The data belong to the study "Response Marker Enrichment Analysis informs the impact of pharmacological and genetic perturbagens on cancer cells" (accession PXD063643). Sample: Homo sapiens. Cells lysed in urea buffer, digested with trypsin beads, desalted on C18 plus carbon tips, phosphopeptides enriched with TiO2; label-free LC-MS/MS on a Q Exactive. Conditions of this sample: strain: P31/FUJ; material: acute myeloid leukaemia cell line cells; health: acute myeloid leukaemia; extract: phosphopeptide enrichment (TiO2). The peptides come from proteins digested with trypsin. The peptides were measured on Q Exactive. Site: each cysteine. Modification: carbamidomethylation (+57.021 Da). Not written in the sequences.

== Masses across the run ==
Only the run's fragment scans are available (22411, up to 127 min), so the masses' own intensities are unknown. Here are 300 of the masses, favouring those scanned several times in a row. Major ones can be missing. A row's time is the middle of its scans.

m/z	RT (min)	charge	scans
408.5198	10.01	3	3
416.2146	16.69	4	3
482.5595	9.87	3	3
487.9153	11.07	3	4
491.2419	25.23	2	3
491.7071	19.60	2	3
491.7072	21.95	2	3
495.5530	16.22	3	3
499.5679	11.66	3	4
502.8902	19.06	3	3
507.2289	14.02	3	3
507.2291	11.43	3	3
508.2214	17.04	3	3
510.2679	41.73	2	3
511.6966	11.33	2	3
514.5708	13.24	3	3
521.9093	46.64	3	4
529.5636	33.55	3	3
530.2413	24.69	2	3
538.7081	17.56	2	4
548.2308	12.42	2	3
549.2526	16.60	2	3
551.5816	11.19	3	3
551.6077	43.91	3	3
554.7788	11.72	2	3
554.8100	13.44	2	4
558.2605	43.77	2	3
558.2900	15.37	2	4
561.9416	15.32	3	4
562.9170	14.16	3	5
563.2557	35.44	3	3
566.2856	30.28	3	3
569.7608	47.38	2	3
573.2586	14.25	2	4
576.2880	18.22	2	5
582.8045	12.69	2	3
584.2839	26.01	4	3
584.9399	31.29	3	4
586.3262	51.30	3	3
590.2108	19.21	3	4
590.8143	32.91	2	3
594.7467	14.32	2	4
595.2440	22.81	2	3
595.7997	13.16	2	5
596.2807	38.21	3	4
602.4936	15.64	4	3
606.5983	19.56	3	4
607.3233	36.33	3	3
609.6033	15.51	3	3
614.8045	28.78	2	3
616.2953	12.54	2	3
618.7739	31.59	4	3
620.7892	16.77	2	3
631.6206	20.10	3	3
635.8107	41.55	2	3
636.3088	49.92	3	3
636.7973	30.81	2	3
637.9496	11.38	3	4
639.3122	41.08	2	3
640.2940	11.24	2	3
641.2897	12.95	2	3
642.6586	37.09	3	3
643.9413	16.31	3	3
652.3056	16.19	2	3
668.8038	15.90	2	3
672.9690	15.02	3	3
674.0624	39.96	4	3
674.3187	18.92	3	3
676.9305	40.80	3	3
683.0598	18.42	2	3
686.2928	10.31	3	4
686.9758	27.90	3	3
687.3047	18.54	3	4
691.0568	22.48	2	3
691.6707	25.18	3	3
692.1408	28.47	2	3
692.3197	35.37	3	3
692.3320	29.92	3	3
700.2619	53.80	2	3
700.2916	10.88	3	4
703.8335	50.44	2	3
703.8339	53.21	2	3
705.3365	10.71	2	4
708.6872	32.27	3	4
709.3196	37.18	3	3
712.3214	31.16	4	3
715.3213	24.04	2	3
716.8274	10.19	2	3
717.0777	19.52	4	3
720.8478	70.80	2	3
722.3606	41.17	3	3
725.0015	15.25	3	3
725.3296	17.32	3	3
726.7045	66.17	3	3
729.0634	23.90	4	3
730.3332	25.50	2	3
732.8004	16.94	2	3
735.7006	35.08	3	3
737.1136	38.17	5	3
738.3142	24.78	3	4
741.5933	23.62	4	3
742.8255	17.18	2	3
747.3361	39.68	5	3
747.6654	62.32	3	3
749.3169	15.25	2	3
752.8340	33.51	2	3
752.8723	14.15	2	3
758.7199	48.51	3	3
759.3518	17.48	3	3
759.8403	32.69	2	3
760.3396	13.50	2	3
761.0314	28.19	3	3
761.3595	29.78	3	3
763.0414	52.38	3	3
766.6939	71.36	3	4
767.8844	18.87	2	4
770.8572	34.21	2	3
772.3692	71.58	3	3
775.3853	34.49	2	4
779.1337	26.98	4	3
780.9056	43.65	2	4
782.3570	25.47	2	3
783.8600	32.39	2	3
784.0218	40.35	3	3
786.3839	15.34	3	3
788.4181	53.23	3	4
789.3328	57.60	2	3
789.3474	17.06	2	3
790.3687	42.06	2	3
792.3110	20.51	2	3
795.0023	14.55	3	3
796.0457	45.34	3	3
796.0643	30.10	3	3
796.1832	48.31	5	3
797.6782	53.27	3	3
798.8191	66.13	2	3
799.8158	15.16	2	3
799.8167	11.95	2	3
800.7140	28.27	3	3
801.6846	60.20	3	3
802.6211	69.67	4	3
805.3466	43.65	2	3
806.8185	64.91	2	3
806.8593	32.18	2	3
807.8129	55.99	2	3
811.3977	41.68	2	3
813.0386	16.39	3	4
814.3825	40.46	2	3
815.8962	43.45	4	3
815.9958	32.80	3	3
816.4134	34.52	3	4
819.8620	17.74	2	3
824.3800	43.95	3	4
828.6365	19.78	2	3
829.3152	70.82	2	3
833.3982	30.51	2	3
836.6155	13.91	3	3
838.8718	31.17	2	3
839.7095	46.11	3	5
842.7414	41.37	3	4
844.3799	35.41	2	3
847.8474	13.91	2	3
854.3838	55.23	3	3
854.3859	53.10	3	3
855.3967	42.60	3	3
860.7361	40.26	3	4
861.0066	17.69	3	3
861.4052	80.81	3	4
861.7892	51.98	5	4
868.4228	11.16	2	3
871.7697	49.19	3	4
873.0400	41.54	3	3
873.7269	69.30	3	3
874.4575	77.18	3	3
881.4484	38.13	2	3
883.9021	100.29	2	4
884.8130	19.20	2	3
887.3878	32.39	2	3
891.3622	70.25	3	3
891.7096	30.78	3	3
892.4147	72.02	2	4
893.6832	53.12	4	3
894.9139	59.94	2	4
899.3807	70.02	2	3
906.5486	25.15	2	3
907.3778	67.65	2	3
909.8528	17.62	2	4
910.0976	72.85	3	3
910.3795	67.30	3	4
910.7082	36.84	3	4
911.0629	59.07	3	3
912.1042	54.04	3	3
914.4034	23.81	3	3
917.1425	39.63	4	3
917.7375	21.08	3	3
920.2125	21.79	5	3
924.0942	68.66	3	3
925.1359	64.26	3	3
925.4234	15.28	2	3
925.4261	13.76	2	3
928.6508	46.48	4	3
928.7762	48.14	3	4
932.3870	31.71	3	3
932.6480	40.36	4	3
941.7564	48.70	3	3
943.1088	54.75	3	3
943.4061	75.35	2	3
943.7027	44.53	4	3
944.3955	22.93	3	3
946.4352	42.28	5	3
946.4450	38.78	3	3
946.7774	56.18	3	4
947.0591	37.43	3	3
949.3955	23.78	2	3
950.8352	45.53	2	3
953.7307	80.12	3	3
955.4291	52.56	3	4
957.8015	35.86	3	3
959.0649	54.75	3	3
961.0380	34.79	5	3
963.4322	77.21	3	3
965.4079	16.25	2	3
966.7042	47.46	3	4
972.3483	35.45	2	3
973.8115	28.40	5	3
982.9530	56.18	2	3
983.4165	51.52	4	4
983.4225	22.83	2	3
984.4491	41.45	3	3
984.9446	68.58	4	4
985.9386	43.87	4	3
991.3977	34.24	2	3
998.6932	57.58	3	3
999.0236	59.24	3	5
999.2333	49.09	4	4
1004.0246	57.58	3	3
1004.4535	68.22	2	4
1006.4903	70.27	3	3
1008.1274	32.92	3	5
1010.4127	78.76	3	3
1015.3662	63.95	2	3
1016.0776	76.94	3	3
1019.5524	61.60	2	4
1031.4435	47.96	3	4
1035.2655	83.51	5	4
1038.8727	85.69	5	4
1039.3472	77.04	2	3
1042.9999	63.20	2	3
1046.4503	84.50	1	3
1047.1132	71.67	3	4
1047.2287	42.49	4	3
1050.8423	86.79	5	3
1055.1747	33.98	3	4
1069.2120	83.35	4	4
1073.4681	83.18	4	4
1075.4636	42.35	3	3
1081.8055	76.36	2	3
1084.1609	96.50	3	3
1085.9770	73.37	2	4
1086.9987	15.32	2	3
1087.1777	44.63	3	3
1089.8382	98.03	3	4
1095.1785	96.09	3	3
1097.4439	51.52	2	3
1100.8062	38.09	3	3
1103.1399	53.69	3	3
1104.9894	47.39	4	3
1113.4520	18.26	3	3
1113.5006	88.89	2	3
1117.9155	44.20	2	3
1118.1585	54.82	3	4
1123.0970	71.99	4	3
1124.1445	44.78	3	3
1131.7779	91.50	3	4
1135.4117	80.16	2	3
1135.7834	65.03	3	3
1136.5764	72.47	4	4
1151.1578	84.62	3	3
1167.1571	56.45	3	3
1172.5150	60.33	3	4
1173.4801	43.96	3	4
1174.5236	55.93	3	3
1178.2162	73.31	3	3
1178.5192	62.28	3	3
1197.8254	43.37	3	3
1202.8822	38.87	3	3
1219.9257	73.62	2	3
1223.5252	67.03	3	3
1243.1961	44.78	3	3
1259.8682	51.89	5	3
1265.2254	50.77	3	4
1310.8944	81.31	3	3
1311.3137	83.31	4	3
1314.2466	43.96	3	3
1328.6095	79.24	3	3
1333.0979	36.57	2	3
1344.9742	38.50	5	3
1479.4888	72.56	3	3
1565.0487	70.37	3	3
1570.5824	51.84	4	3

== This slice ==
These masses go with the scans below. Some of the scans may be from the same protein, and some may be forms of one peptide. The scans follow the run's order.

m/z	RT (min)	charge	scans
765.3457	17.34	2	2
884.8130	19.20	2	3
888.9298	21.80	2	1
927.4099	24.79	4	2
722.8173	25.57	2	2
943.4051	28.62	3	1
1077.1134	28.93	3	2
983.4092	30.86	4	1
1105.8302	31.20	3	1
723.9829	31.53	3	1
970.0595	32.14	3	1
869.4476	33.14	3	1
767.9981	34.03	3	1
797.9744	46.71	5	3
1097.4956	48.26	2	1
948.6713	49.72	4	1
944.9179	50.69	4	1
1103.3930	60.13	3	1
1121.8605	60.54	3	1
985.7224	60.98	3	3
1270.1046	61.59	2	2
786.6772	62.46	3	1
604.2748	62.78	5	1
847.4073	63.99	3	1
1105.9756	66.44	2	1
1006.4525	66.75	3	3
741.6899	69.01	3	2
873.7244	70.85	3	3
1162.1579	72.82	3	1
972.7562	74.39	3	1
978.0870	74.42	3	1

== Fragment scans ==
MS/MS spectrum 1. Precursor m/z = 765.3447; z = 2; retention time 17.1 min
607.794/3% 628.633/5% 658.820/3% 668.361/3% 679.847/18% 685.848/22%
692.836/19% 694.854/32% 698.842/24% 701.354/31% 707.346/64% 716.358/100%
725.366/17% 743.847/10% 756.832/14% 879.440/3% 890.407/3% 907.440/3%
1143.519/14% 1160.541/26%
Top candidate: no peptide assigned

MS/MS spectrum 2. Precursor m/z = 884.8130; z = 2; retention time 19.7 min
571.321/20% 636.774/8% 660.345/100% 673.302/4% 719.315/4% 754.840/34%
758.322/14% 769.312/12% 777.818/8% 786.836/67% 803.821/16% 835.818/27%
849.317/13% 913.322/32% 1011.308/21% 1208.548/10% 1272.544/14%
Top candidate: YHGHS[Phospho]M[Oxidation]SDPGVS[Phospho]YR (prob. 35%); YHGHSM[Oxidation]S[Phospho]DPGVS[Phospho]YR (prob. 25%)
The peaks do not settle the modification site.
From: Pyruvate dehydrogenase E1 component subunit alpha, somatic form, mitochondrial (PDHA1, P08559) (or a close relative), if the peptide is right
Fragment assignments, taking the likeliest candidate: y_6-H3PO4 (660.345) | b_8-H3PO4 (913.322) | p-H3PO4++ (835.818) | b_8 (1011.308) | y_6 (758.322)

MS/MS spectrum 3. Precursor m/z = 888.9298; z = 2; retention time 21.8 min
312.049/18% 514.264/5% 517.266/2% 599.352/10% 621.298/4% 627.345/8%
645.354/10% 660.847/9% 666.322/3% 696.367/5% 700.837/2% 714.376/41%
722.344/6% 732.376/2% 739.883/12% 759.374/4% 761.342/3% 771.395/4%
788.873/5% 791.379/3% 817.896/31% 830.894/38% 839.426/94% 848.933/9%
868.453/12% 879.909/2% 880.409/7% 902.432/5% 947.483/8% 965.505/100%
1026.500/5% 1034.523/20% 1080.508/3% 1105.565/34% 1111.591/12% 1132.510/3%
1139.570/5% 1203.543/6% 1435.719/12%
Top candidate: SISASKAS[Phospho]PPGDLQNPK (prob. 99%)
From: DNA fragmentation factor subunit alpha (DFFA, O00273)
Fragment assignments: y_9 (965.505) | y_6 (714.376) | y_11-H3PO4 (1105.565) | y_10-H3PO4 (1034.523) | y_15-H3PO4++ (739.883) | y_8 (868.453) | b_15-H3PO4 (1435.719) | b_7 (645.354) | y_5 (599.352) | y_13-H3PO4++ (660.847) | b_7-H2O (627.345) | p-NH3++ (880.409) | y_11 (1203.543) | y_15++ (788.873) | y_6-H2O (696.367) | y_7 (771.395) | y_10 (1132.510) | y_12++ (666.322) | y_13-H2O++ (700.837)

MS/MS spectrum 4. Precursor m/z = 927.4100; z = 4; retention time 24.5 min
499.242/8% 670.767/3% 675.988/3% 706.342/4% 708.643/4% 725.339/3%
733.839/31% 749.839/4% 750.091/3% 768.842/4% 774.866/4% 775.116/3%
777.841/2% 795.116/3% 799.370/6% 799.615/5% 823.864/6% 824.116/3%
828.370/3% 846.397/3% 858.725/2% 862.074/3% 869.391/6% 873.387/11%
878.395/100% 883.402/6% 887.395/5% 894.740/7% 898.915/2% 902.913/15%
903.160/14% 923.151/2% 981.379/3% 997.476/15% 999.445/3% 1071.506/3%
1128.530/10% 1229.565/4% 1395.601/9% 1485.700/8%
Top candidate: IWDPT[Phospho]PSHTPAGAATPGRGDTPGHAT[Phospho]PGHGGATSSAR (prob. 10%); IWDPTPSHT[Phospho]PAGAATPGRGDTPGHAT[Phospho]PGHGGATSSAR (prob. 10%); IWDPT[Phospho]PSHTPAGAATPGRGDT[Phospho]PGHATPGHGGATSSAR (prob. 5%); IWDPTPSHT[Phospho]PAGAATPGRGDT[Phospho]PGHATPGHGGATSSAR (prob. 5%)
The peaks do not settle the modification site.
From: Splicing factor 3B subunit 1 (SF3B1, O75533), if the peptide is right
Fragment assignments, taking the likeliest candidate: p-H3PO4++++ (902.913) | y_11 (997.476) | p-H3PO4++++ iso1 (903.160) | b_27-NH3++ (1395.601) | b_15-H3PO4 (1485.700) | y_11++ (499.242) | b_17++ (869.391) | y_10-NH3 (883.402) | y_34++++ (823.864) | y_22+++ (708.643) | y_8 (706.342) | b_24++ (1229.565) | y_34++++ iso1 (824.116) | p-NH3++++ (923.151)

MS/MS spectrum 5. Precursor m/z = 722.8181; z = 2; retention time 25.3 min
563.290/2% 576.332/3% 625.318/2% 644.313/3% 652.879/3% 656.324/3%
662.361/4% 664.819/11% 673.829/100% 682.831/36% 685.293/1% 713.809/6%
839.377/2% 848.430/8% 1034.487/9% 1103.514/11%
Top candidate: SRS[Phospho]GEGEVSGLMR (prob. 60%); S[Phospho]RSGEGEVSGLMR (prob. 25%)
The peaks do not settle the modification site.
From: Transcription intermediary factor 1-beta (TRIM28, Q13263)
Fragment assignments, taking the likeliest candidate: p-H3PO4++ (673.829) | y_11-H3PO4 (1103.514) | y_10 (1034.487) | y_8 (848.430) | p-H2O++ (713.809) | y_6 (662.361) | y_5 (563.290) | b_7-H3PO4 (685.293)

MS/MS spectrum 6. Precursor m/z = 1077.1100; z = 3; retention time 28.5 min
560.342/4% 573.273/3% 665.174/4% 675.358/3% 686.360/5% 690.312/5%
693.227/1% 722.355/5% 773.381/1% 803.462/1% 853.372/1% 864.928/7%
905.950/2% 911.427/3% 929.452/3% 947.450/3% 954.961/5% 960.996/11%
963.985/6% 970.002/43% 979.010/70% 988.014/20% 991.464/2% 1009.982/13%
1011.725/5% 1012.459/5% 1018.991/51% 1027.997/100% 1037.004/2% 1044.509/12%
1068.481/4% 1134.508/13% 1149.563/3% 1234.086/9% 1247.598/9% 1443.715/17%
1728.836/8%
Top candidate: S[Phospho]HM[Oxidation]SGS[Phospho]PGPGGSNTAPSTPVIGGSDKPGMEEK (prob. 25%); SHM[Oxidation]S[Phospho]GS[Phospho]PGPGGSNTAPSTPVIGGSDKPGMEEK (prob. 20%); S[Phospho]HM[Oxidation]S[Phospho]GSPGPGGSNTAPSTPVIGGSDKPGMEEK (prob. 5%)
The peaks do not settle the modification site.
From: Extended synaptotagmin-2 (ESYT2, A0FGR8), if the peptide is right
Fragment assignments, taking the likeliest candidate: y_14 (1443.715) | y_11 (1134.508) | y_12 (1247.598) | y_26++ (1234.086) | y_17 (1728.836) | y_17++ (864.928) | y_6 (690.312) | y_14++ (722.355) | b_6-H3PO4 (665.174)

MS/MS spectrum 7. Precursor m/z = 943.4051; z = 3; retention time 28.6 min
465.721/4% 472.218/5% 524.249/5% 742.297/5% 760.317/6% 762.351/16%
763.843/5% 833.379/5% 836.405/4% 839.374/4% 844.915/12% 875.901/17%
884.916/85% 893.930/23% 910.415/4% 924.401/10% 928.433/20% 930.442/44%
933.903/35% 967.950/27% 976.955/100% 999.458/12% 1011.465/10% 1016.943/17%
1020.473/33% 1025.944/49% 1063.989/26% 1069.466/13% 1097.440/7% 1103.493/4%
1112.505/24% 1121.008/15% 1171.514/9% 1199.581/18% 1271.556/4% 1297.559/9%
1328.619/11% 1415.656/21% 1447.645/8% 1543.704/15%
Top candidate: VDSSTNSSPSPQQSESLS[Phospho]PAHTSDFR (prob. 99%)
From: B-cell CLL/lymphoma 7 protein family member B (BCL7B, Q9BQE9)
Fragment assignments: y_18-H3PO4++ (976.955) | y_16-H3PO4++ (884.916) | y_18++ (1025.944) | y_8 (930.442) | y_16++ (933.903) | y_19-H3PO4++ (1020.473) | y_20-H3PO4++ (1063.989) | y_13-H3PO4 (1415.656) | y_17-H3PO4++ (928.433) | y_11-H3PO4 (1199.581) | y_18-H2O++ (1016.943) | y_6 (762.351) | y_21-H3PO4++ (1121.008) | y_14-H3PO4 (1543.704) | y_19++ (1069.466) | y_9-H3PO4 (999.458) | y_12-H3PO4 (1328.619) | y_11 (1297.559) | y_9 (1097.440) | b_8-H2O (760.317) | y_4 (524.249) | y_7 (833.379) | y_8++ (465.721)

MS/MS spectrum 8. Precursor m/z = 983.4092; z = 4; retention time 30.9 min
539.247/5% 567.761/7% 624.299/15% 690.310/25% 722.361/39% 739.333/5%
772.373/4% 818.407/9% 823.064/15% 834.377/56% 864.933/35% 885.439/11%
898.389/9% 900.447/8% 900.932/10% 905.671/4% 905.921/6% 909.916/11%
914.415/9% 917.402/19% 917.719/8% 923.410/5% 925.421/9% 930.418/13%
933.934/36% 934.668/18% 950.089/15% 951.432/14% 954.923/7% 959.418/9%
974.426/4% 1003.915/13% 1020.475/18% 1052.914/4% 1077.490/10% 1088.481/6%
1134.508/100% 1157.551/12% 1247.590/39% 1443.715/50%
Top candidate: KTSIKS[Phospho]HMS[Phospho]GS[Phospho]PGPGGS[Phospho]NTAPSTPVIGGSDKPGMEEK (prob. 15%); KTS[Phospho]IKS[Phospho]HMS[Phospho]GS[Phospho]PGPGGSNTAPSTPVIGGSDKPGMEEK (prob. 15%); KT[Phospho]SIKSHMS[Phospho]GS[Phospho]PGPGGS[Phospho]NTAPSTPVIGGSDKPGMEEK (prob. 10%); KTSIKS[Phospho]HMS[Phospho]GS[Phospho]PGPGGSNT[Phospho]APSTPVIGGSDKPGMEEK (prob. 5%)
The peaks do not settle the modification site.
From: Extended synaptotagmin-2 (ESYT2, A0FGR8), if the peptide is right
Fragment assignments, taking the likeliest candidate: y_11 (1134.508) | y_14 (1443.715) | y_14++ (722.361) | y_12 (1247.590) | y_17++ (864.933) | y_6 (690.310) | y_9 (1020.475) | y_12++ (624.299) | y_10 (1077.490) | y_7 (818.407) | y_18++ (900.447) | y_11++ (567.761) | y_10++ (539.247)

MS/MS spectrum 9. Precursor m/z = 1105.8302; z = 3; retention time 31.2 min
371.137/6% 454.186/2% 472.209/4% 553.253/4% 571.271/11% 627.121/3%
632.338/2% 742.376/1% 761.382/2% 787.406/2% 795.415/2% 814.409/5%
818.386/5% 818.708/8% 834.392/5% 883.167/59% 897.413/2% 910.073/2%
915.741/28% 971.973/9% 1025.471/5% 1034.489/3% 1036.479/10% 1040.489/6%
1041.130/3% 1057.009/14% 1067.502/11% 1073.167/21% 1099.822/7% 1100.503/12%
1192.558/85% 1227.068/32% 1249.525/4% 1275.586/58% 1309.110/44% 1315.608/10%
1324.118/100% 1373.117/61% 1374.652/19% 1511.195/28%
Top candidate: VPSGETPPS[Phospho]PSQEGEEGSGLSRPGEAGLGGQER (prob. 90%)
From: Zinc finger protein 219 (ZNF219, Q9P2Y4)
Fragment assignments: y_27-H3PO4++ (1324.118) | y_24++ (1192.558) | y_27++ (1373.117) | b_13-H3PO4 (1275.586) | y_25-H3PO4++ (1227.068) | y_31-H3PO4++ (1511.195) | p-H3PO4+++ (1073.167) | y_28-H3PO4++ (1374.652) | y_22++ (1100.503) | b_6 (571.271) | y_21++ (1036.479) | y_20++ (971.973) | p-H2O+++ (1099.822) | b_9-H3PO4 (834.392) | y_17++ (814.409) | y_4-NH3 (472.209) | b_6-H2O (553.253) | y_8 (787.406) | y_15++ (742.376)

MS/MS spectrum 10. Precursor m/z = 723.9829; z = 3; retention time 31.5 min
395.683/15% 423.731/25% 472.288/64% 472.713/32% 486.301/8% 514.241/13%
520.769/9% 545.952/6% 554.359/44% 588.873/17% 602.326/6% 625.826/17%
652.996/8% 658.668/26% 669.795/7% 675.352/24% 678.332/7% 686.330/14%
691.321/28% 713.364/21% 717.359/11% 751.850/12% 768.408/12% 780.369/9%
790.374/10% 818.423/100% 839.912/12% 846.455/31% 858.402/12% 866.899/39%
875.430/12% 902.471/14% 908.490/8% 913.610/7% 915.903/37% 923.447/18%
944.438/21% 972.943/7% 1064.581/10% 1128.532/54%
Top candidate: KLSSWDQAET[Phospho]PGHT[Phospho]PSLR (prob. 90%)
From: Splicing factor 3B subunit 1 (SF3B1, O75533)
Fragment assignments: y_4 (472.288) | b_10-H3PO4 (1128.532) | y_16-H3PO4++ (915.903) | y_8++ (472.713) | y_8-H3PO4 (846.455) | p-H3PO4+++ (691.321) | y_8-H3PO4++ (423.731) | y_8 (944.438) | y_6++ (395.683) | b_9-H2O++ (514.241) | b_6 (717.359) | y_6 (790.374) | b_5 (602.326)

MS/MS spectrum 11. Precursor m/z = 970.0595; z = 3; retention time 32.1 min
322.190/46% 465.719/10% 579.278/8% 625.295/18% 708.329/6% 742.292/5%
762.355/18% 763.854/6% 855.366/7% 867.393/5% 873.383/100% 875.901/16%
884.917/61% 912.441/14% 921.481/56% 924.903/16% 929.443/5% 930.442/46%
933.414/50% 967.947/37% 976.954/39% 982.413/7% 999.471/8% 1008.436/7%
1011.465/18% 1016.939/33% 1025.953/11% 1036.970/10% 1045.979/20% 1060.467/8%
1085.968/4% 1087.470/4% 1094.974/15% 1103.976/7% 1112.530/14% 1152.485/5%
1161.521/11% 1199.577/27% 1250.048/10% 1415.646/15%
Against scan 7, the neutral mass is about 79.96 Da heavier. Recurring here: that scan's y_6, y_8, y_8++ and y_18++.
Top candidate: VDSSTNSS[Phospho]PSPQQSESLS[Phospho]PAHTSDFR (prob. 70%); VDSSTNSSPS[Phospho]PQQSESLS[Phospho]PAHTSDFR (prob. 10%)
The peaks do not settle the modification site.
From: B-cell CLL/lymphoma 7 protein family member B (BCL7B, Q9BQE9), if the peptide is right
Fragment assignments, taking the likeliest candidate: y_16-H3PO4++ (884.917) | y_8 (930.442) | y_2 (322.190) | y_18-H3PO4++ (976.954) | y_18-H2O++ (1016.939) | y_11-H3PO4 (1199.577) | y_5 (625.295) | y_6 (762.355) | y_16-H2O++ (924.903) | y_13-H3PO4 (1415.646) | y_8-H2O (912.441) | y_10-H3PO4 (1112.530) | y_18++ (1025.953) | y_8++ (465.719) | y_19-H3PO4++ (1060.467) | y_9-H3PO4 (999.471) | y_20-H3PO4++ (1103.976) | y_13-H3PO4++ (708.329)

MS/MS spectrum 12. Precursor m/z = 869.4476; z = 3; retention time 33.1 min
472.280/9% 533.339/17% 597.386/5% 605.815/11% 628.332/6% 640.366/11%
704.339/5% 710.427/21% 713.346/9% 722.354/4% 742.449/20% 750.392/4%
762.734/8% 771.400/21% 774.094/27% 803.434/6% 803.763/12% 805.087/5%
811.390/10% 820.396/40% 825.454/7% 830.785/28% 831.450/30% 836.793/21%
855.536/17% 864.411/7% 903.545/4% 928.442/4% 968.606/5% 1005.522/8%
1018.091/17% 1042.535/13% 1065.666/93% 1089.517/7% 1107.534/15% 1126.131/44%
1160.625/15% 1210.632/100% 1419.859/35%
Top candidate: TSS[Phospho]SETEEKKPEKPLILQSLGPK (prob. 40%); T[Phospho]SSSETEEKKPEKPLILQSLGPK (prob. 30%); TS[Phospho]SSETEEKKPEKPLILQSLGPK (prob. 15%); TSSS[Phospho]ETEEKKPEKPLILQSLGPK (prob. 10%)
The peaks do not settle the modification site.
From: CD2-associated protein (CD2AP, Q9Y5K6)
Fragment assignments, taking the likeliest candidate: y_10 (1065.666) | y_20++ (1126.131) | y_13 (1419.859) | y_13++ (710.427) | p-H3PO4+++ (836.793) | y_7 (742.449) | y_18++ (1018.091) | y_10++ (533.339) | y_8 (855.536) | y_21-H3PO4++ (1160.625) | b_10-H3PO4 (1089.517) | y_9 (968.606) | y_11++ (597.386) | b_13-H3PO4++ (722.354)

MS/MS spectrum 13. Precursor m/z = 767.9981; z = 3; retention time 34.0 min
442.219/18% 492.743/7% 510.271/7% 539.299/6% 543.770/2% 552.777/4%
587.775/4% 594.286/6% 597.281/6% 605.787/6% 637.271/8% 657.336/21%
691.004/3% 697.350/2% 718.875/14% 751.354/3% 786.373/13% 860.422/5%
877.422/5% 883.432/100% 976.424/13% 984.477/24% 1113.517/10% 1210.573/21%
Top candidate: KRPTS[Phospho]TSSS[Phospho]PETPEFSTFR (prob. 15%); KRPTSTS[Phospho]SS[Phospho]PETPEFSTFR (prob. 15%); KRPTSTSS[Phospho]S[Phospho]PETPEFSTFR (prob. 15%); KRPT[Phospho]STSSS[Phospho]PETPEFSTFR (prob. 10%)
The peaks do not settle the modification site.
From: Protein HIDE1 (HIDE1, A8MVS5), if the peptide is right
Fragment assignments, taking the likeliest candidate: y_7 (883.432) | y_8 (984.477) | y_5 (657.336) | y_10 (1210.573) | y_7++ (442.219) | y_6 (786.373) | y_9 (1113.517) | y_4 (510.271) | y_8++ (492.743) | y_10-NH3++ (597.281) | y_10++ (605.787) | b_6 (751.354)

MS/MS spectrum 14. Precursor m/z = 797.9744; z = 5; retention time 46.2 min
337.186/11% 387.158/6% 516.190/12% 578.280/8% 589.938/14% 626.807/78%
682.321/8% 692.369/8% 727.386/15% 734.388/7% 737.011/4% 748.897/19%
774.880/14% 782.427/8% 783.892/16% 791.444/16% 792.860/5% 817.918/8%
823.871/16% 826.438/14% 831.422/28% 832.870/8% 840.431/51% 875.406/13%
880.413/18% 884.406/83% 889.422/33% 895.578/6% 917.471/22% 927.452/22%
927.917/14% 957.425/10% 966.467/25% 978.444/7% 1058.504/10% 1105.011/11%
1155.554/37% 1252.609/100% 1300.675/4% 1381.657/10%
Top candidate: NS[Phospho]PVTKT[Phospho]PPRDLPTIPGVTSPSSDEPPMEASQSHLR (prob. 65%); NS[Phospho]PVT[Phospho]KTPPRDLPTIPGVTSPSSDEPPMEASQSHLR (prob. 10%); NSPVT[Phospho]KT[Phospho]PPRDLPTIPGVTSPSSDEPPMEASQSHLR (prob. 5%)
The peaks do not settle the modification site.
From: Eukaryotic translation initiation factor 4E-binding protein 1 (EIF4EBP1, Q13541)
Fragment assignments, taking the likeliest candidate: y_11 (1252.609) | y_16++ (884.406) | y_11++ (626.807) | b_15-H3PO4++ (840.431) | y_10 (1155.554) | b_15++ (889.422) | b_17++ (966.467) | y_8 (927.452) | b_17-H3PO4++ (917.471) | b_15-H2O++ (880.413) | b_14-H3PO4++ (783.892) | b_14-H2O++ (823.871) | y_6 (727.386) | y_17++ (927.917) | y_16+++ (589.938) | y_16-H2O++ (875.406) | PSSDE internal (516.190) | y_21++ (1105.011) | y_12 (1381.657) | y_9 (1058.504) | b_14++ (832.870) | y_10++ (578.280) | y_12-H2O++ (682.321) | y_18++ (978.444) | y_21+++ (737.011)

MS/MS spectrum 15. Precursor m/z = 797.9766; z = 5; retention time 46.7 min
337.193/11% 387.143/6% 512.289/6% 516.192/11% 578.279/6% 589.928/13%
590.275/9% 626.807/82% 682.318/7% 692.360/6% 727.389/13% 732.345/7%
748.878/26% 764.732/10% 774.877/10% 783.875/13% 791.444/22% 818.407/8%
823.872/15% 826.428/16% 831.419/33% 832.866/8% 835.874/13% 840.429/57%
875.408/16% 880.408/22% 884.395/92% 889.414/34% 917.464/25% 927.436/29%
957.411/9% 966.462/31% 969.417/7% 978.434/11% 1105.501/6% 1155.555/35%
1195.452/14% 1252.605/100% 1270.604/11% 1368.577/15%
Top candidate: NS[Phospho]PVTKT[Phospho]PPRDLPTIPGVTSPSSDEPPMEASQSHLR (prob. 65%); NS[Phospho]PVT[Phospho]KTPPRDLPTIPGVTSPSSDEPPMEASQSHLR (prob. 10%); NSPVT[Phospho]KT[Phospho]PPRDLPTIPGVTSPSSDEPPMEASQSHLR (prob. 5%); NS[Phospho]PVTKTPPRDLPT[Phospho]IPGVTSPSSDEPPMEASQSHLR (prob. 5%)
The peaks do not settle the modification site.
From: Eukaryotic translation initiation factor 4E-binding protein 1 (EIF4EBP1, Q13541)
Fragment assignments, taking the likeliest candidate: y_11 (1252.605) | y_16++ (884.395) | y_11++ (626.807) | b_15-H3PO4++ (840.429) | y_10 (1155.555) | b_15++ (889.414) | b_17++ (966.462) | b_17-H3PO4++ (917.464) | b_15-H2O++ (880.408) | y_16-H2O++ (875.408) | b_14-H2O++ (823.872) | b_14-H3PO4++ (783.875) | y_15++ (835.874) | y_16+++ (589.928) | y_6 (727.389) | PSSDE internal (516.192) | y_18++ (978.434) | b_14++ (832.866) | y_18-H2O++ (969.417) | y_12-H2O++ (682.318) | y_10++ (578.279) | y_4 (512.289)

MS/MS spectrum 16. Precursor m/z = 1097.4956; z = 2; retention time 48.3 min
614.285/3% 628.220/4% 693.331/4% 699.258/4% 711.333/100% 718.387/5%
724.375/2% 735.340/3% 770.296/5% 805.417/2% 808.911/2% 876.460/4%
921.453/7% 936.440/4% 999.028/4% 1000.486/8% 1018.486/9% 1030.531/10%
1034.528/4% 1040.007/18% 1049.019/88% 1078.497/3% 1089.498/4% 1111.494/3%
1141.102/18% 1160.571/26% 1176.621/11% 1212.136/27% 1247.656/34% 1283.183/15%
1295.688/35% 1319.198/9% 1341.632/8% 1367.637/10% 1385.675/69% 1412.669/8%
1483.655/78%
Top candidate: LGHPEALSAGTGS[Phospho]PQPPSFTY (prob. 90%)
From: Zyxin (ZYX, Q15942)
Fragment assignments: y_6 (711.333) | b_15 (1483.655) | b_15-H3PO4 (1385.675) | b_13-H3PO4 (1160.571) | b_7 (718.387) | y_8 (936.440) | y_6-H2O (693.331) | b_9 (876.460) | b_11 (1034.528) | y_5 (614.285) | b_8 (805.417)

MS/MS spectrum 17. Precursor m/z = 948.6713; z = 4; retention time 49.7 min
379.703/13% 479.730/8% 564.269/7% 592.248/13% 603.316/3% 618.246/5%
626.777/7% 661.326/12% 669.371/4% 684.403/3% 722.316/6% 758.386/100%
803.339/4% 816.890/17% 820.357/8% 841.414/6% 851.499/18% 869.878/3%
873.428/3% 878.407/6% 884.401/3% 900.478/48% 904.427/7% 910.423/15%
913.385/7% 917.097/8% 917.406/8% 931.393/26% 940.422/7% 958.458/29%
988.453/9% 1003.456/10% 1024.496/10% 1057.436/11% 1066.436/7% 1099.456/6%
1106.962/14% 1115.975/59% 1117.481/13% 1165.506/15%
Top candidate: GQPGNAYDGAGQPSAAYLSM[Oxidation]SQGAVANANST[Phospho]PPPYER at M+1 (prob. 45%); GQPGNAYDGAGQPSAAYLSM[Oxidation]SQGAVANANS[Phospho]TPPPYER at M+1 (prob. 10%)
The peaks do not settle the modification site.
From: RNA-binding protein 14 (RBM14, Q96PK6), if the peptide is right
Fragment assignments, taking the likeliest candidate: y_6 (758.386) | b_10 (931.393) | y_6++ (379.703) | y_5 (661.326) | y_4 (564.269) | b_10-H2O (913.385) | b_12-NH3 (1099.456) | y_7-H3PO4 (841.414) | b_8 (803.339) | PSAAYL internal (603.316)

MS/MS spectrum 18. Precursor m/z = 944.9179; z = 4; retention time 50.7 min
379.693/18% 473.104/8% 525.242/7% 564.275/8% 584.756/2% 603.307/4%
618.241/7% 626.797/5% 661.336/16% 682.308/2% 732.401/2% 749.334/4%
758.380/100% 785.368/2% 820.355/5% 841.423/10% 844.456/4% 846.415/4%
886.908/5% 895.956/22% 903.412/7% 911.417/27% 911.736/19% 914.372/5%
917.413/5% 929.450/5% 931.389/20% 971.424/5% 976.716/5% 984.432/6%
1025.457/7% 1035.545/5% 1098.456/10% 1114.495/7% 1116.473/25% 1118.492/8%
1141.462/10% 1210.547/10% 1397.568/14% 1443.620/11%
Top candidate: GQPGNAYDGAGQPSAAYLSMSQGAVANANST[Phospho]PPPYER at M+2 (prob. 45%); GQPGNAYDGAGQPSAAYLSMSQGAVANANS[Phospho]TPPPYER at M+2 (prob. 5%)
The peaks do not settle the modification site.
From: RNA-binding protein 14 (RBM14, Q96PK6), if the peptide is right
Fragment assignments, taking the likeliest candidate: y_6 (758.380) | b_12 (1116.473) | b_10 (931.389) | y_6++ (379.693) | y_5 (661.336) | b_12-H2O (1098.456) | y_7-H3PO4 (841.423) | y_4 (564.275) | b_6 (525.242) | b_10-NH3 (914.372)

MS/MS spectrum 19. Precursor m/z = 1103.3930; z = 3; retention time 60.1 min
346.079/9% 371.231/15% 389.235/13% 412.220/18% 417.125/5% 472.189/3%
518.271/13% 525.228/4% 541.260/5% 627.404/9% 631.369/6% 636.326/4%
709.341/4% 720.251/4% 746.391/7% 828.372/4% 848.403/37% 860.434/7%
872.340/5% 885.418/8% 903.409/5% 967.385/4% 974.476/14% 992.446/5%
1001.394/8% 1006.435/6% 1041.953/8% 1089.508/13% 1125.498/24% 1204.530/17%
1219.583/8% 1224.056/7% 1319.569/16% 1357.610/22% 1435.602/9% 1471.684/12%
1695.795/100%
Top candidate: YTFDFS[Phospho]EEEDDDADDDDDDNNDLEELK (prob. 60%); YT[Phospho]FDFSEEEDDDADDDDDDNNDLEELK (prob. 30%)
The peaks do not settle the modification site.
From: DNA topoisomerase 2-beta (TOP2B, Q02880)
Fragment assignments, taking the likeliest candidate: y_10 (1204.530) | y_11 (1319.569) | y_3-H2O (371.231) | y_8 (974.476) | y_9 (1089.508) | y_3 (389.235) | b_8-H3PO4 (1001.394) | y_6 (746.391) | y_7 (860.434) | y_5 (631.369) | b_7-H3PO4 (872.340) | DDDA internal (417.125)

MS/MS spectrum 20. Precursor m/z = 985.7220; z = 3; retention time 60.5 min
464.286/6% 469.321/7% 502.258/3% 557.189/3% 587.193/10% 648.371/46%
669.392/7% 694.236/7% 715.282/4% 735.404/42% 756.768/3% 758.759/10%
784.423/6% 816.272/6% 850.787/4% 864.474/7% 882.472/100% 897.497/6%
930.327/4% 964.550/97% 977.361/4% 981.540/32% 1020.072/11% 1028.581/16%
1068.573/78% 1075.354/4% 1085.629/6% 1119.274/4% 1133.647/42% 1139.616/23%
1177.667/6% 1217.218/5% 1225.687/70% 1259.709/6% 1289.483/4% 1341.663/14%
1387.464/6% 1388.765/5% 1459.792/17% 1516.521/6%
Top candidate: S[Phospho]EDDSAKFDS[Phospho]NEEDSASVFSPSFGLK (prob. 65%); SEDDS[Phospho]AKFDS[Phospho]NEEDSASVFSPSFGLK (prob. 35%)
The peaks do not settle the modification site.
From: DNA topoisomerase 2-beta (TOP2B, Q02880)
Fragment assignments, taking the likeliest candidate: y_8 (882.472) | y_10 (1068.573) | y_6 (648.371) | y_7 (735.404) | y_9 (981.540) | y_11 (1139.616) | y_13 (1341.663) | b_6-H3PO4 (587.193) | b_13-H3PO4++ (758.759) | b_12-H3PO4++ (694.236) | b_12-H3PO4 (1387.464) | y_4 (464.286) | b_13-H3PO4 (1516.521) | b_14-H3PO4++ (816.272) | b_9 (1075.354) | b_7-H3PO4 (715.282)

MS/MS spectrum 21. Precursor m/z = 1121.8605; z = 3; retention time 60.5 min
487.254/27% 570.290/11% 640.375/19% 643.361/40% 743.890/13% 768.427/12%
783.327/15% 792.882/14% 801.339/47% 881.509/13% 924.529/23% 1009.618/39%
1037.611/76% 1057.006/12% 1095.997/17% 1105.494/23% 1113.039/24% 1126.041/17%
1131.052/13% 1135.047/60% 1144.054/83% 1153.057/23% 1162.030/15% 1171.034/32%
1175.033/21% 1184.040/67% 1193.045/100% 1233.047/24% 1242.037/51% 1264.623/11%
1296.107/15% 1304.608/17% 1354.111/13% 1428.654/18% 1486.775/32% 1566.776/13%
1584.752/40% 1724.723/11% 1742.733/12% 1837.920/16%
Top candidate: no reliable match

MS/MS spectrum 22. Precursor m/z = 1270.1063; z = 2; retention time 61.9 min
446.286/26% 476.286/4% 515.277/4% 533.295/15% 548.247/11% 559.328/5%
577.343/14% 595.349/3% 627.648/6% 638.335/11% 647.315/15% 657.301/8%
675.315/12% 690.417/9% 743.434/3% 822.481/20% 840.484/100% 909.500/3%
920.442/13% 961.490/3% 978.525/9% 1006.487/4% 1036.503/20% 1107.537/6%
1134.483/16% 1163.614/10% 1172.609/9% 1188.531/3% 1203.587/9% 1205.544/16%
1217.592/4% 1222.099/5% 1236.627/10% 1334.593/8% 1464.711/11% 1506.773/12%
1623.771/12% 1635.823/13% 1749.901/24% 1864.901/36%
Top candidate: TPS[Phospho]PLVLEGTIEQSS[Phospho]PPLSPTTK (prob. 60%); T[Phospho]PSPLVLEGTIEQSS[Phospho]PPLSPTTK (prob. 20%); TPS[Phospho]PLVLEGTIEQS[Phospho]SPPLSPTTK (prob. 5%)
The peaks do not settle the modification site.
From: Lymphocyte-specific protein 1 (LSP1, P33241)
Fragment assignments, taking the likeliest candidate: y_8 (840.484) | y_17 (1864.901) | y_8-H2O (822.481) | y_11-NH3 (1205.544) | a_6 (647.315) | y_5 (533.295) | b_6-H3PO4 (577.343) | b_6 (675.315) | y_13 (1464.711) | b_7-H3PO4 (690.417) | b_6-H2O (657.301) | y_12-NH3 (1334.593) | y_7 (743.434) | y_9-H3PO4 (909.500)

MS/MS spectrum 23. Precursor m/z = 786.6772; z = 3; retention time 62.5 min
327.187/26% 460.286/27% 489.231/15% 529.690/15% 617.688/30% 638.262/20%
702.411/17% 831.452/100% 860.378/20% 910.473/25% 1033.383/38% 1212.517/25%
Top candidate: [Gln->pyro-Glu]-QRYDENEDLS[Phospho]DVEEIVSVR (prob. 60%)
From: Lysine-specific demethylase 2B (KDM2B, Q8NHM5), if the peptide is right
Fragment assignments: y_7 (831.452) | b_8 (1033.383) | y_4 (460.286) | y_6 (702.411)

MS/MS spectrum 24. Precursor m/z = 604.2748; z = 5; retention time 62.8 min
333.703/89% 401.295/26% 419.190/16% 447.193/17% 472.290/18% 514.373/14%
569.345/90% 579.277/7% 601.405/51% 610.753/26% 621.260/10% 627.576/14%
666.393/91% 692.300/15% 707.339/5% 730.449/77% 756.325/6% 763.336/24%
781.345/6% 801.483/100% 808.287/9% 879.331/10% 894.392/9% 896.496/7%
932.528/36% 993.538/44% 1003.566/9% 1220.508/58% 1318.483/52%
Top candidate: KTSFDQDS[Phospho]DVDIFPSDFPTEPPSLPR (prob. 80%)
From: DNA topoisomerase 2-beta (TOP2B, Q02880), if the peptide is right
Fragment assignments: y_6 (666.393) | y_5 (569.345) | y_6++ (333.703) | b_11-H3PO4 (1220.508) | b_11 (1318.483) | y_9 (993.538) | b_11-H3PO4++ (610.753) | y_4 (472.290) | y_8 (896.496) | b_5 (579.277) | b_6 (707.339)

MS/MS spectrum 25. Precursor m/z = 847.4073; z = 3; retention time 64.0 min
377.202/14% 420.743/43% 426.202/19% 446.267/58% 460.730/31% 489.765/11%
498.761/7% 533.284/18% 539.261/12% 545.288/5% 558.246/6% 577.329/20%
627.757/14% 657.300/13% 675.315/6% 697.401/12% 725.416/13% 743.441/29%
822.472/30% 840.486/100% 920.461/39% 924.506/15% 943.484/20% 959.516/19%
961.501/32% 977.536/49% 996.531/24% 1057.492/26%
Top candidate: TPS[Phospho]PLVLEGTIEQSS[Phospho]PPLSPTTK at M+1 (prob. 25%); TPS[Phospho]PLVLEGTIEQSSPPLS[Phospho]PTTK at M+1 (prob. 20%); T[Phospho]PSPLVLEGTIEQSSPPLS[Phospho]PTTK at M+1 (prob. 15%); T[Phospho]PSPLVLEGTIEQSS[Phospho]PPLSPTTK at M+1 (prob. 15%)
The peaks do not settle the modification site.
From: Lymphocyte-specific protein 1 (LSP1, P33241), if the peptide is right
Fragment assignments, taking the likeliest candidate: y_8 (840.486) | y_4 (446.267) | b_10-H3PO4 (977.536) | y_8++ (420.743) | y_8-H2O (822.472) | y_7 (743.441) | b_10-H2O (1057.492) | y_10-H3PO4 (996.531) | b_6-H3PO4 (577.329) | y_5 (533.284) | y_7-H2O (725.416) | b_6-H2O (657.300) | b_6 (675.315)

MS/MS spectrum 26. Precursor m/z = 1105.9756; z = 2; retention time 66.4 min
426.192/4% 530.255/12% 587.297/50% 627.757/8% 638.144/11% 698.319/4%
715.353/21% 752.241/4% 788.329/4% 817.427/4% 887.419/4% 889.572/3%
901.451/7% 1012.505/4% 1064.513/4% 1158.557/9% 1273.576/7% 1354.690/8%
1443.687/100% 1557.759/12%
Top candidate: CST[Phospho]PELGLDEQSVQPWER (prob. 65%); CS[Phospho]TPELGLDEQSVQPWER (prob. 25%)
The peaks do not settle the modification site.
From: KAT8 regulatory NSL complex subunit 1 (KANSL1, Q7Z3B3)
Fragment assignments, taking the likeliest candidate: y_12 (1443.687) | y_4 (587.297) | y_5 (715.353) | y_9 (1158.557) | y_10 (1273.576) | y_7 (901.451) | y_5-NH3 (698.319)

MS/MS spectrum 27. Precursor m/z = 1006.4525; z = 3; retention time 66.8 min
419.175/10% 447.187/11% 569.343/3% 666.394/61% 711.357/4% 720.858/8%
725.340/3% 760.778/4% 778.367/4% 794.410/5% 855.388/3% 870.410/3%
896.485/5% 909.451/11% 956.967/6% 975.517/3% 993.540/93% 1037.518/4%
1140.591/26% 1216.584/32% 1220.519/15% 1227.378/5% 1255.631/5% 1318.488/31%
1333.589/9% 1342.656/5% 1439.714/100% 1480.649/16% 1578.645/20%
Top candidate: KTS[Phospho]FDQDSDVDIFPSDFPTEPPSLPR (prob. 35%); KTSFDQDS[Phospho]DVDIFPSDFPTEPPSLPR (prob. 30%); KT[Phospho]SFDQDSDVDIFPSDFPTEPPSLPR (prob. 20%)
The peaks do not settle the modification site.
From: DNA topoisomerase 2-beta (TOP2B, Q02880)
Fragment assignments, taking the likeliest candidate: y_13 (1439.714) | y_9 (993.540) | y_6 (666.394) | b_11 (1318.488) | y_10 (1140.591) | b_13 (1578.645) | b_13-H3PO4 (1480.649) | b_11-H3PO4 (1220.519) | FPSD internal (447.187) | b_12-H3PO4 (1333.589) | y_12 (1342.656) | y_8 (896.485) | y_11 (1255.631) | y_13-H2O++ (711.357) | y_9-H2O (975.517) | y_5 (569.343)

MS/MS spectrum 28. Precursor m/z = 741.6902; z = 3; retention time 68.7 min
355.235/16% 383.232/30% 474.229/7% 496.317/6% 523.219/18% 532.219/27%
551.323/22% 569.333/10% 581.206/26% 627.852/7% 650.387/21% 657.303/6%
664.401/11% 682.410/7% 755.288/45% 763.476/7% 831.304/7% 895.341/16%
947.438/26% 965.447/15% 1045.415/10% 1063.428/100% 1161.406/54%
Top candidate: SVLPTAIPAVLPAAS[Phospho]PCSS[Phospho]PK (prob. 70%); SVLPTAIPAVLPAAS[Phospho]PCS[Phospho]SPK (prob. 15%)
The peaks do not settle the modification site.
From: Serine/threonine-protein kinase D3 (PRKD3, O94806)
Fragment assignments, taking the likeliest candidate: y_10-H3PO4 (1063.428) | y_10 (1161.406) | y_6 (755.288) | LPTA internal (383.232) | y_10-H3PO4++ (532.219) | y_10++ (581.206) | b_6-H2O (551.323) | y_8-H3PO4 (895.341) | b_7-H2O (664.401) | b_6 (569.333) | b_7 (682.410) | y_6-H3PO4 (657.303)

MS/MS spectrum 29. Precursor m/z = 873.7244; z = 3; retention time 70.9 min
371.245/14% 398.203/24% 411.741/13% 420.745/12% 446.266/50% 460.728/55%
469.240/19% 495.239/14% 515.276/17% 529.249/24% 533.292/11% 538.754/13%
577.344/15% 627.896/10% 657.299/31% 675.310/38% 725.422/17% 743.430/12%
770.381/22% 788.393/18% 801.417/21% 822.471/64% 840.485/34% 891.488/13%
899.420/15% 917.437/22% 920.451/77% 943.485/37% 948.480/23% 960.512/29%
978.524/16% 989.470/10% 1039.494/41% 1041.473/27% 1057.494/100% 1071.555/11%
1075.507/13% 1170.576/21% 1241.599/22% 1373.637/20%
Top candidate: TPS[Phospho]PLVLEGTIEQSS[Phospho]PPLS[Phospho]PTTK (prob. 75%); T[Phospho]PSPLVLEGTIEQSS[Phospho]PPLS[Phospho]PTTK (prob. 5%); TPS[Phospho]PLVLEGTIEQS[Phospho]SPPLS[Phospho]PTTK (prob. 5%)
The peaks do not settle the modification site.
From: Lymphocyte-specific protein 1 (LSP1, P33241)
Fragment assignments, taking the likeliest candidate: b_10-H2O (1057.494) | y_8 (920.451) | y_8-H3PO4 (822.471) | y_8++ (460.728) | y_4 (446.266) | b_6 (675.310) | b_6-H2O (657.299) | b_7-H2O (770.381) | b_8 (917.437) | b_11-H2O (1170.576) | b_7 (788.393) | y_5-H3PO4 (515.276) | y_7-H3PO4 (725.422) | b_8-H2O (899.420) | y_9-H3PO4++ (495.239) | y_10-H3PO4++ (538.754) | y_8-H3PO4++ (411.741) | b_10 (1075.507) | y_9-H3PO4 (989.470)

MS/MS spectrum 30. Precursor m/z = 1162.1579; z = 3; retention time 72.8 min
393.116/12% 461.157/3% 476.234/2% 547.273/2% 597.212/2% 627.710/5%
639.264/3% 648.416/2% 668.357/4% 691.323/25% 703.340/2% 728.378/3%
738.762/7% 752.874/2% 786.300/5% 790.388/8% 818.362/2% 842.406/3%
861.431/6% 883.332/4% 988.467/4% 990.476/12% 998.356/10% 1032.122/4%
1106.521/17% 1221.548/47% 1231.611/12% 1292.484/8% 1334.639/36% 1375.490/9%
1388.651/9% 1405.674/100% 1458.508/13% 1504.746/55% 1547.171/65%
Top candidate: NVLSSLAVYAEDS[Phospho]EPES[Phospho]DGEAGIEAVGSAAEEK at M+1 (prob. 15%); NVLS[Phospho]SLAVYAEDSEPES[Phospho]DGEAGIEAVGSAAEEK at M+1 (prob. 10%); NVLSS[Phospho]LAVYAEDSEPES[Phospho]DGEAGIEAVGSAAEEK at M+1 (prob. 10%); NVLS[Phospho]SLAVYAEDS[Phospho]EPESDGEAGIEAVGSAAEEK at M+1 (prob. 5%)
The peaks do not settle the modification site.
From: SAP30-binding protein (SAP30BP, Q9UHR5), if the peptide is right
Fragment assignments, taking the likeliest candidate: y_7 (691.323) | y_10 (990.476) | y_13 (1231.611) | y_8 (790.388) | y_9 (861.431) | b_7-NH3 (668.357) | y_4 (476.234) | y_5 (547.273)

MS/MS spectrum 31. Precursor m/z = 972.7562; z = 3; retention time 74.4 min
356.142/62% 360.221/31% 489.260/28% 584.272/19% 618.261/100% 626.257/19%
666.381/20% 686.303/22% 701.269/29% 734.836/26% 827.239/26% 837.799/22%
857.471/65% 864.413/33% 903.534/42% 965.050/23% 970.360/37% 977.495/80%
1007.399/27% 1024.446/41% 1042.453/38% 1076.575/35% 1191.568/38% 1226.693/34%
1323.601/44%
Top candidate: ES[Phospho]EKQQDSQPEEVMDVLEM[Oxidation]VENVK (prob. 45%); ESEKQQDS[Phospho]QPEEVMDVLEM[Oxidation]VENVK (prob. 40%)
The peaks do not settle the modification site.
From: Pinin (PNN, Q9H307)
Fragment assignments, taking the likeliest candidate: y_8 (977.495) | PEE internal (356.142) | b_9-H3PO4 (1042.453) | y_9 (1076.575) | y_7 (864.413) | y_3 (360.221) | y_4 (489.260) | b_5-H3PO4 (584.272)

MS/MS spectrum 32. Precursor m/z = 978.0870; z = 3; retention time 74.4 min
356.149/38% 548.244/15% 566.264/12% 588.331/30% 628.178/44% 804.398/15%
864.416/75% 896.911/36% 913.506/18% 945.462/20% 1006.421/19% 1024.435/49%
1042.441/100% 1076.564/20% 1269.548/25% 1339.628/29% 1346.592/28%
Top candidate: ES[Phospho]EKQQDSQPEEVM[Oxidation]DVLEM[Oxidation]VENVK (prob. 40%); ESEKQQDS[Phospho]QPEEVM[Oxidation]DVLEM[Oxidation]VENVK (prob. 20%)
The peaks do not settle the modification site.
From: Pinin (PNN, Q9H307), if the peptide is right
Fragment assignments, taking the likeliest candidate: b_9-H3PO4 (1042.441) | y_7 (864.416) | y_15++ (896.911) | y_5 (588.331) | y_9 (1076.564)

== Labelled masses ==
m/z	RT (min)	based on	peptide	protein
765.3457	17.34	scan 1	not assigned	-
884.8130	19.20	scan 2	YHGHS[Phospho]M[Oxidation]SDPGVS[Phospho]YR (only a guess)	PDHA1 (or a close relative), if the peptide is right
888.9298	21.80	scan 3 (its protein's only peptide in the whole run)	SISASKAS[Phospho]PPGDLQNPK	DFFA (rests on one peptide)
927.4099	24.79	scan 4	IWDPT[Phospho]PSHTPAGAATPGRGDTPGHAT[Phospho]PGHGGATSSAR (only a guess)	SF3B1, if the peptide is right
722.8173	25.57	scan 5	SRS[Phospho]GEGEVSGLMR (site uncertain)	TRIM28
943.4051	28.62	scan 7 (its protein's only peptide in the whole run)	VDSSTNSSPSPQQSESLS[Phospho]PAHTSDFR	BCL7B (rests on one peptide)
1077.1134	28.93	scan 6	S[Phospho]HM[Oxidation]SGS[Phospho]PGPGGSNTAPSTPVIGGSDKPGMEEK (only a guess)	ESYT2, if the peptide is right
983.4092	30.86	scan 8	KTSIKS[Phospho]HMS[Phospho]GS[Phospho]PGPGGS[Phospho]NTAPSTPVIGGSDKPGMEEK (only a guess)	ESYT2, if the peptide is right
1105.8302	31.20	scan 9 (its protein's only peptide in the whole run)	VPSGETPPS[Phospho]PSQEGEEGSGLSRPGEAGLGGQER	ZNF219 (rests on one peptide)
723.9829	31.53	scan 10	KLSSWDQAET[Phospho]PGHT[Phospho]PSLR	SF3B1
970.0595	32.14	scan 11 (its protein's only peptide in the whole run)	VDSSTNSS[Phospho]PSPQQSESLS[Phospho]PAHTSDFR (uncertain)	BCL7B, if the peptide is right (rests on one peptide)
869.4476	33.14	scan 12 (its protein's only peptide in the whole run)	TSS[Phospho]SETEEKKPEKPLILQSLGPK (site uncertain)	CD2AP (rests on one peptide)
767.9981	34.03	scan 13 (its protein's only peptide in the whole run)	KRPTS[Phospho]TSSS[Phospho]PETPEFSTFR (only a guess)	HIDE1, if the peptide is right (rests on one peptide)
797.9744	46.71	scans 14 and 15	NS[Phospho]PVTKT[Phospho]PPRDLPTIPGVTSPSSDEPPMEASQSHLR (site uncertain)	EIF4EBP1
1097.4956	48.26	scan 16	LGHPEALSAGTGS[Phospho]PQPPSFTY	ZYX
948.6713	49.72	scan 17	GQPGNAYDGAGQPSAAYLSM[Oxidation]SQGAVANANST[Phospho]PPPYER at M+1 (only a guess)	RBM14, if the peptide is right
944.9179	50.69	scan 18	GQPGNAYDGAGQPSAAYLSMSQGAVANANST[Phospho]PPPYER at M+2 (only a guess)	RBM14, if the peptide is right
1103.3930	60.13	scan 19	YTFDFS[Phospho]EEEDDDADDDDDDNNDLEELK (site uncertain)	TOP2B
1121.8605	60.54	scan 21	not assigned	-
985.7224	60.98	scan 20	S[Phospho]EDDSAKFDS[Phospho]NEEDSASVFSPSFGLK (site uncertain)	TOP2B
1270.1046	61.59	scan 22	TPS[Phospho]PLVLEGTIEQSS[Phospho]PPLSPTTK (site uncertain)	LSP1
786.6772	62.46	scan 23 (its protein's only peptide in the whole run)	[Gln->pyro-Glu]-QRYDENEDLS[Phospho]DVEEIVSVR (uncertain)	KDM2B, if the peptide is right (rests on one peptide)
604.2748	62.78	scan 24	KTSFDQDS[Phospho]DVDIFPSDFPTEPPSLPR (uncertain)	TOP2B, if the peptide is right
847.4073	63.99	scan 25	TPS[Phospho]PLVLEGTIEQSS[Phospho]PPLSPTTK at M+1 (only a guess)	LSP1, if the peptide is right
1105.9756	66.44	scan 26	CST[Phospho]PELGLDEQSVQPWER (site uncertain)	KANSL1
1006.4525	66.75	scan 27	KTS[Phospho]FDQDSDVDIFPSDFPTEPPSLPR (site uncertain)	TOP2B
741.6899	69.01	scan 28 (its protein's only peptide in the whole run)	SVLPTAIPAVLPAAS[Phospho]PCSS[Phospho]PK (site uncertain)	PRKD3 (rests on one peptide)
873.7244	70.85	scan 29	TPS[Phospho]PLVLEGTIEQSS[Phospho]PPLS[Phospho]PTTK (site uncertain)	LSP1
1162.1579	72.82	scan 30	NVLSSLAVYAEDS[Phospho]EPES[Phospho]DGEAGIEAVGSAAEEK at M+1 (only a guess)	SAP30BP, if the peptide is right
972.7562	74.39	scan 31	ES[Phospho]EKQQDSQPEEVMDVLEM[Oxidation]VENVK (site uncertain)	PNN
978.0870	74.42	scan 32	ES[Phospho]EKQQDSQPEEVM[Oxidation]DVLEM[Oxidation]VENVK (only a guess)	PNN, if the peptide is right

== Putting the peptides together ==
- Scans 19, 20 and 27: 3 peptides of DNA topoisomerase 2-beta (TOP2B, Q02880). These scans cover residues 1370-1396, 1457-1482 and 1574-1599 of its 1626 residues. Scan 24 may belong here too.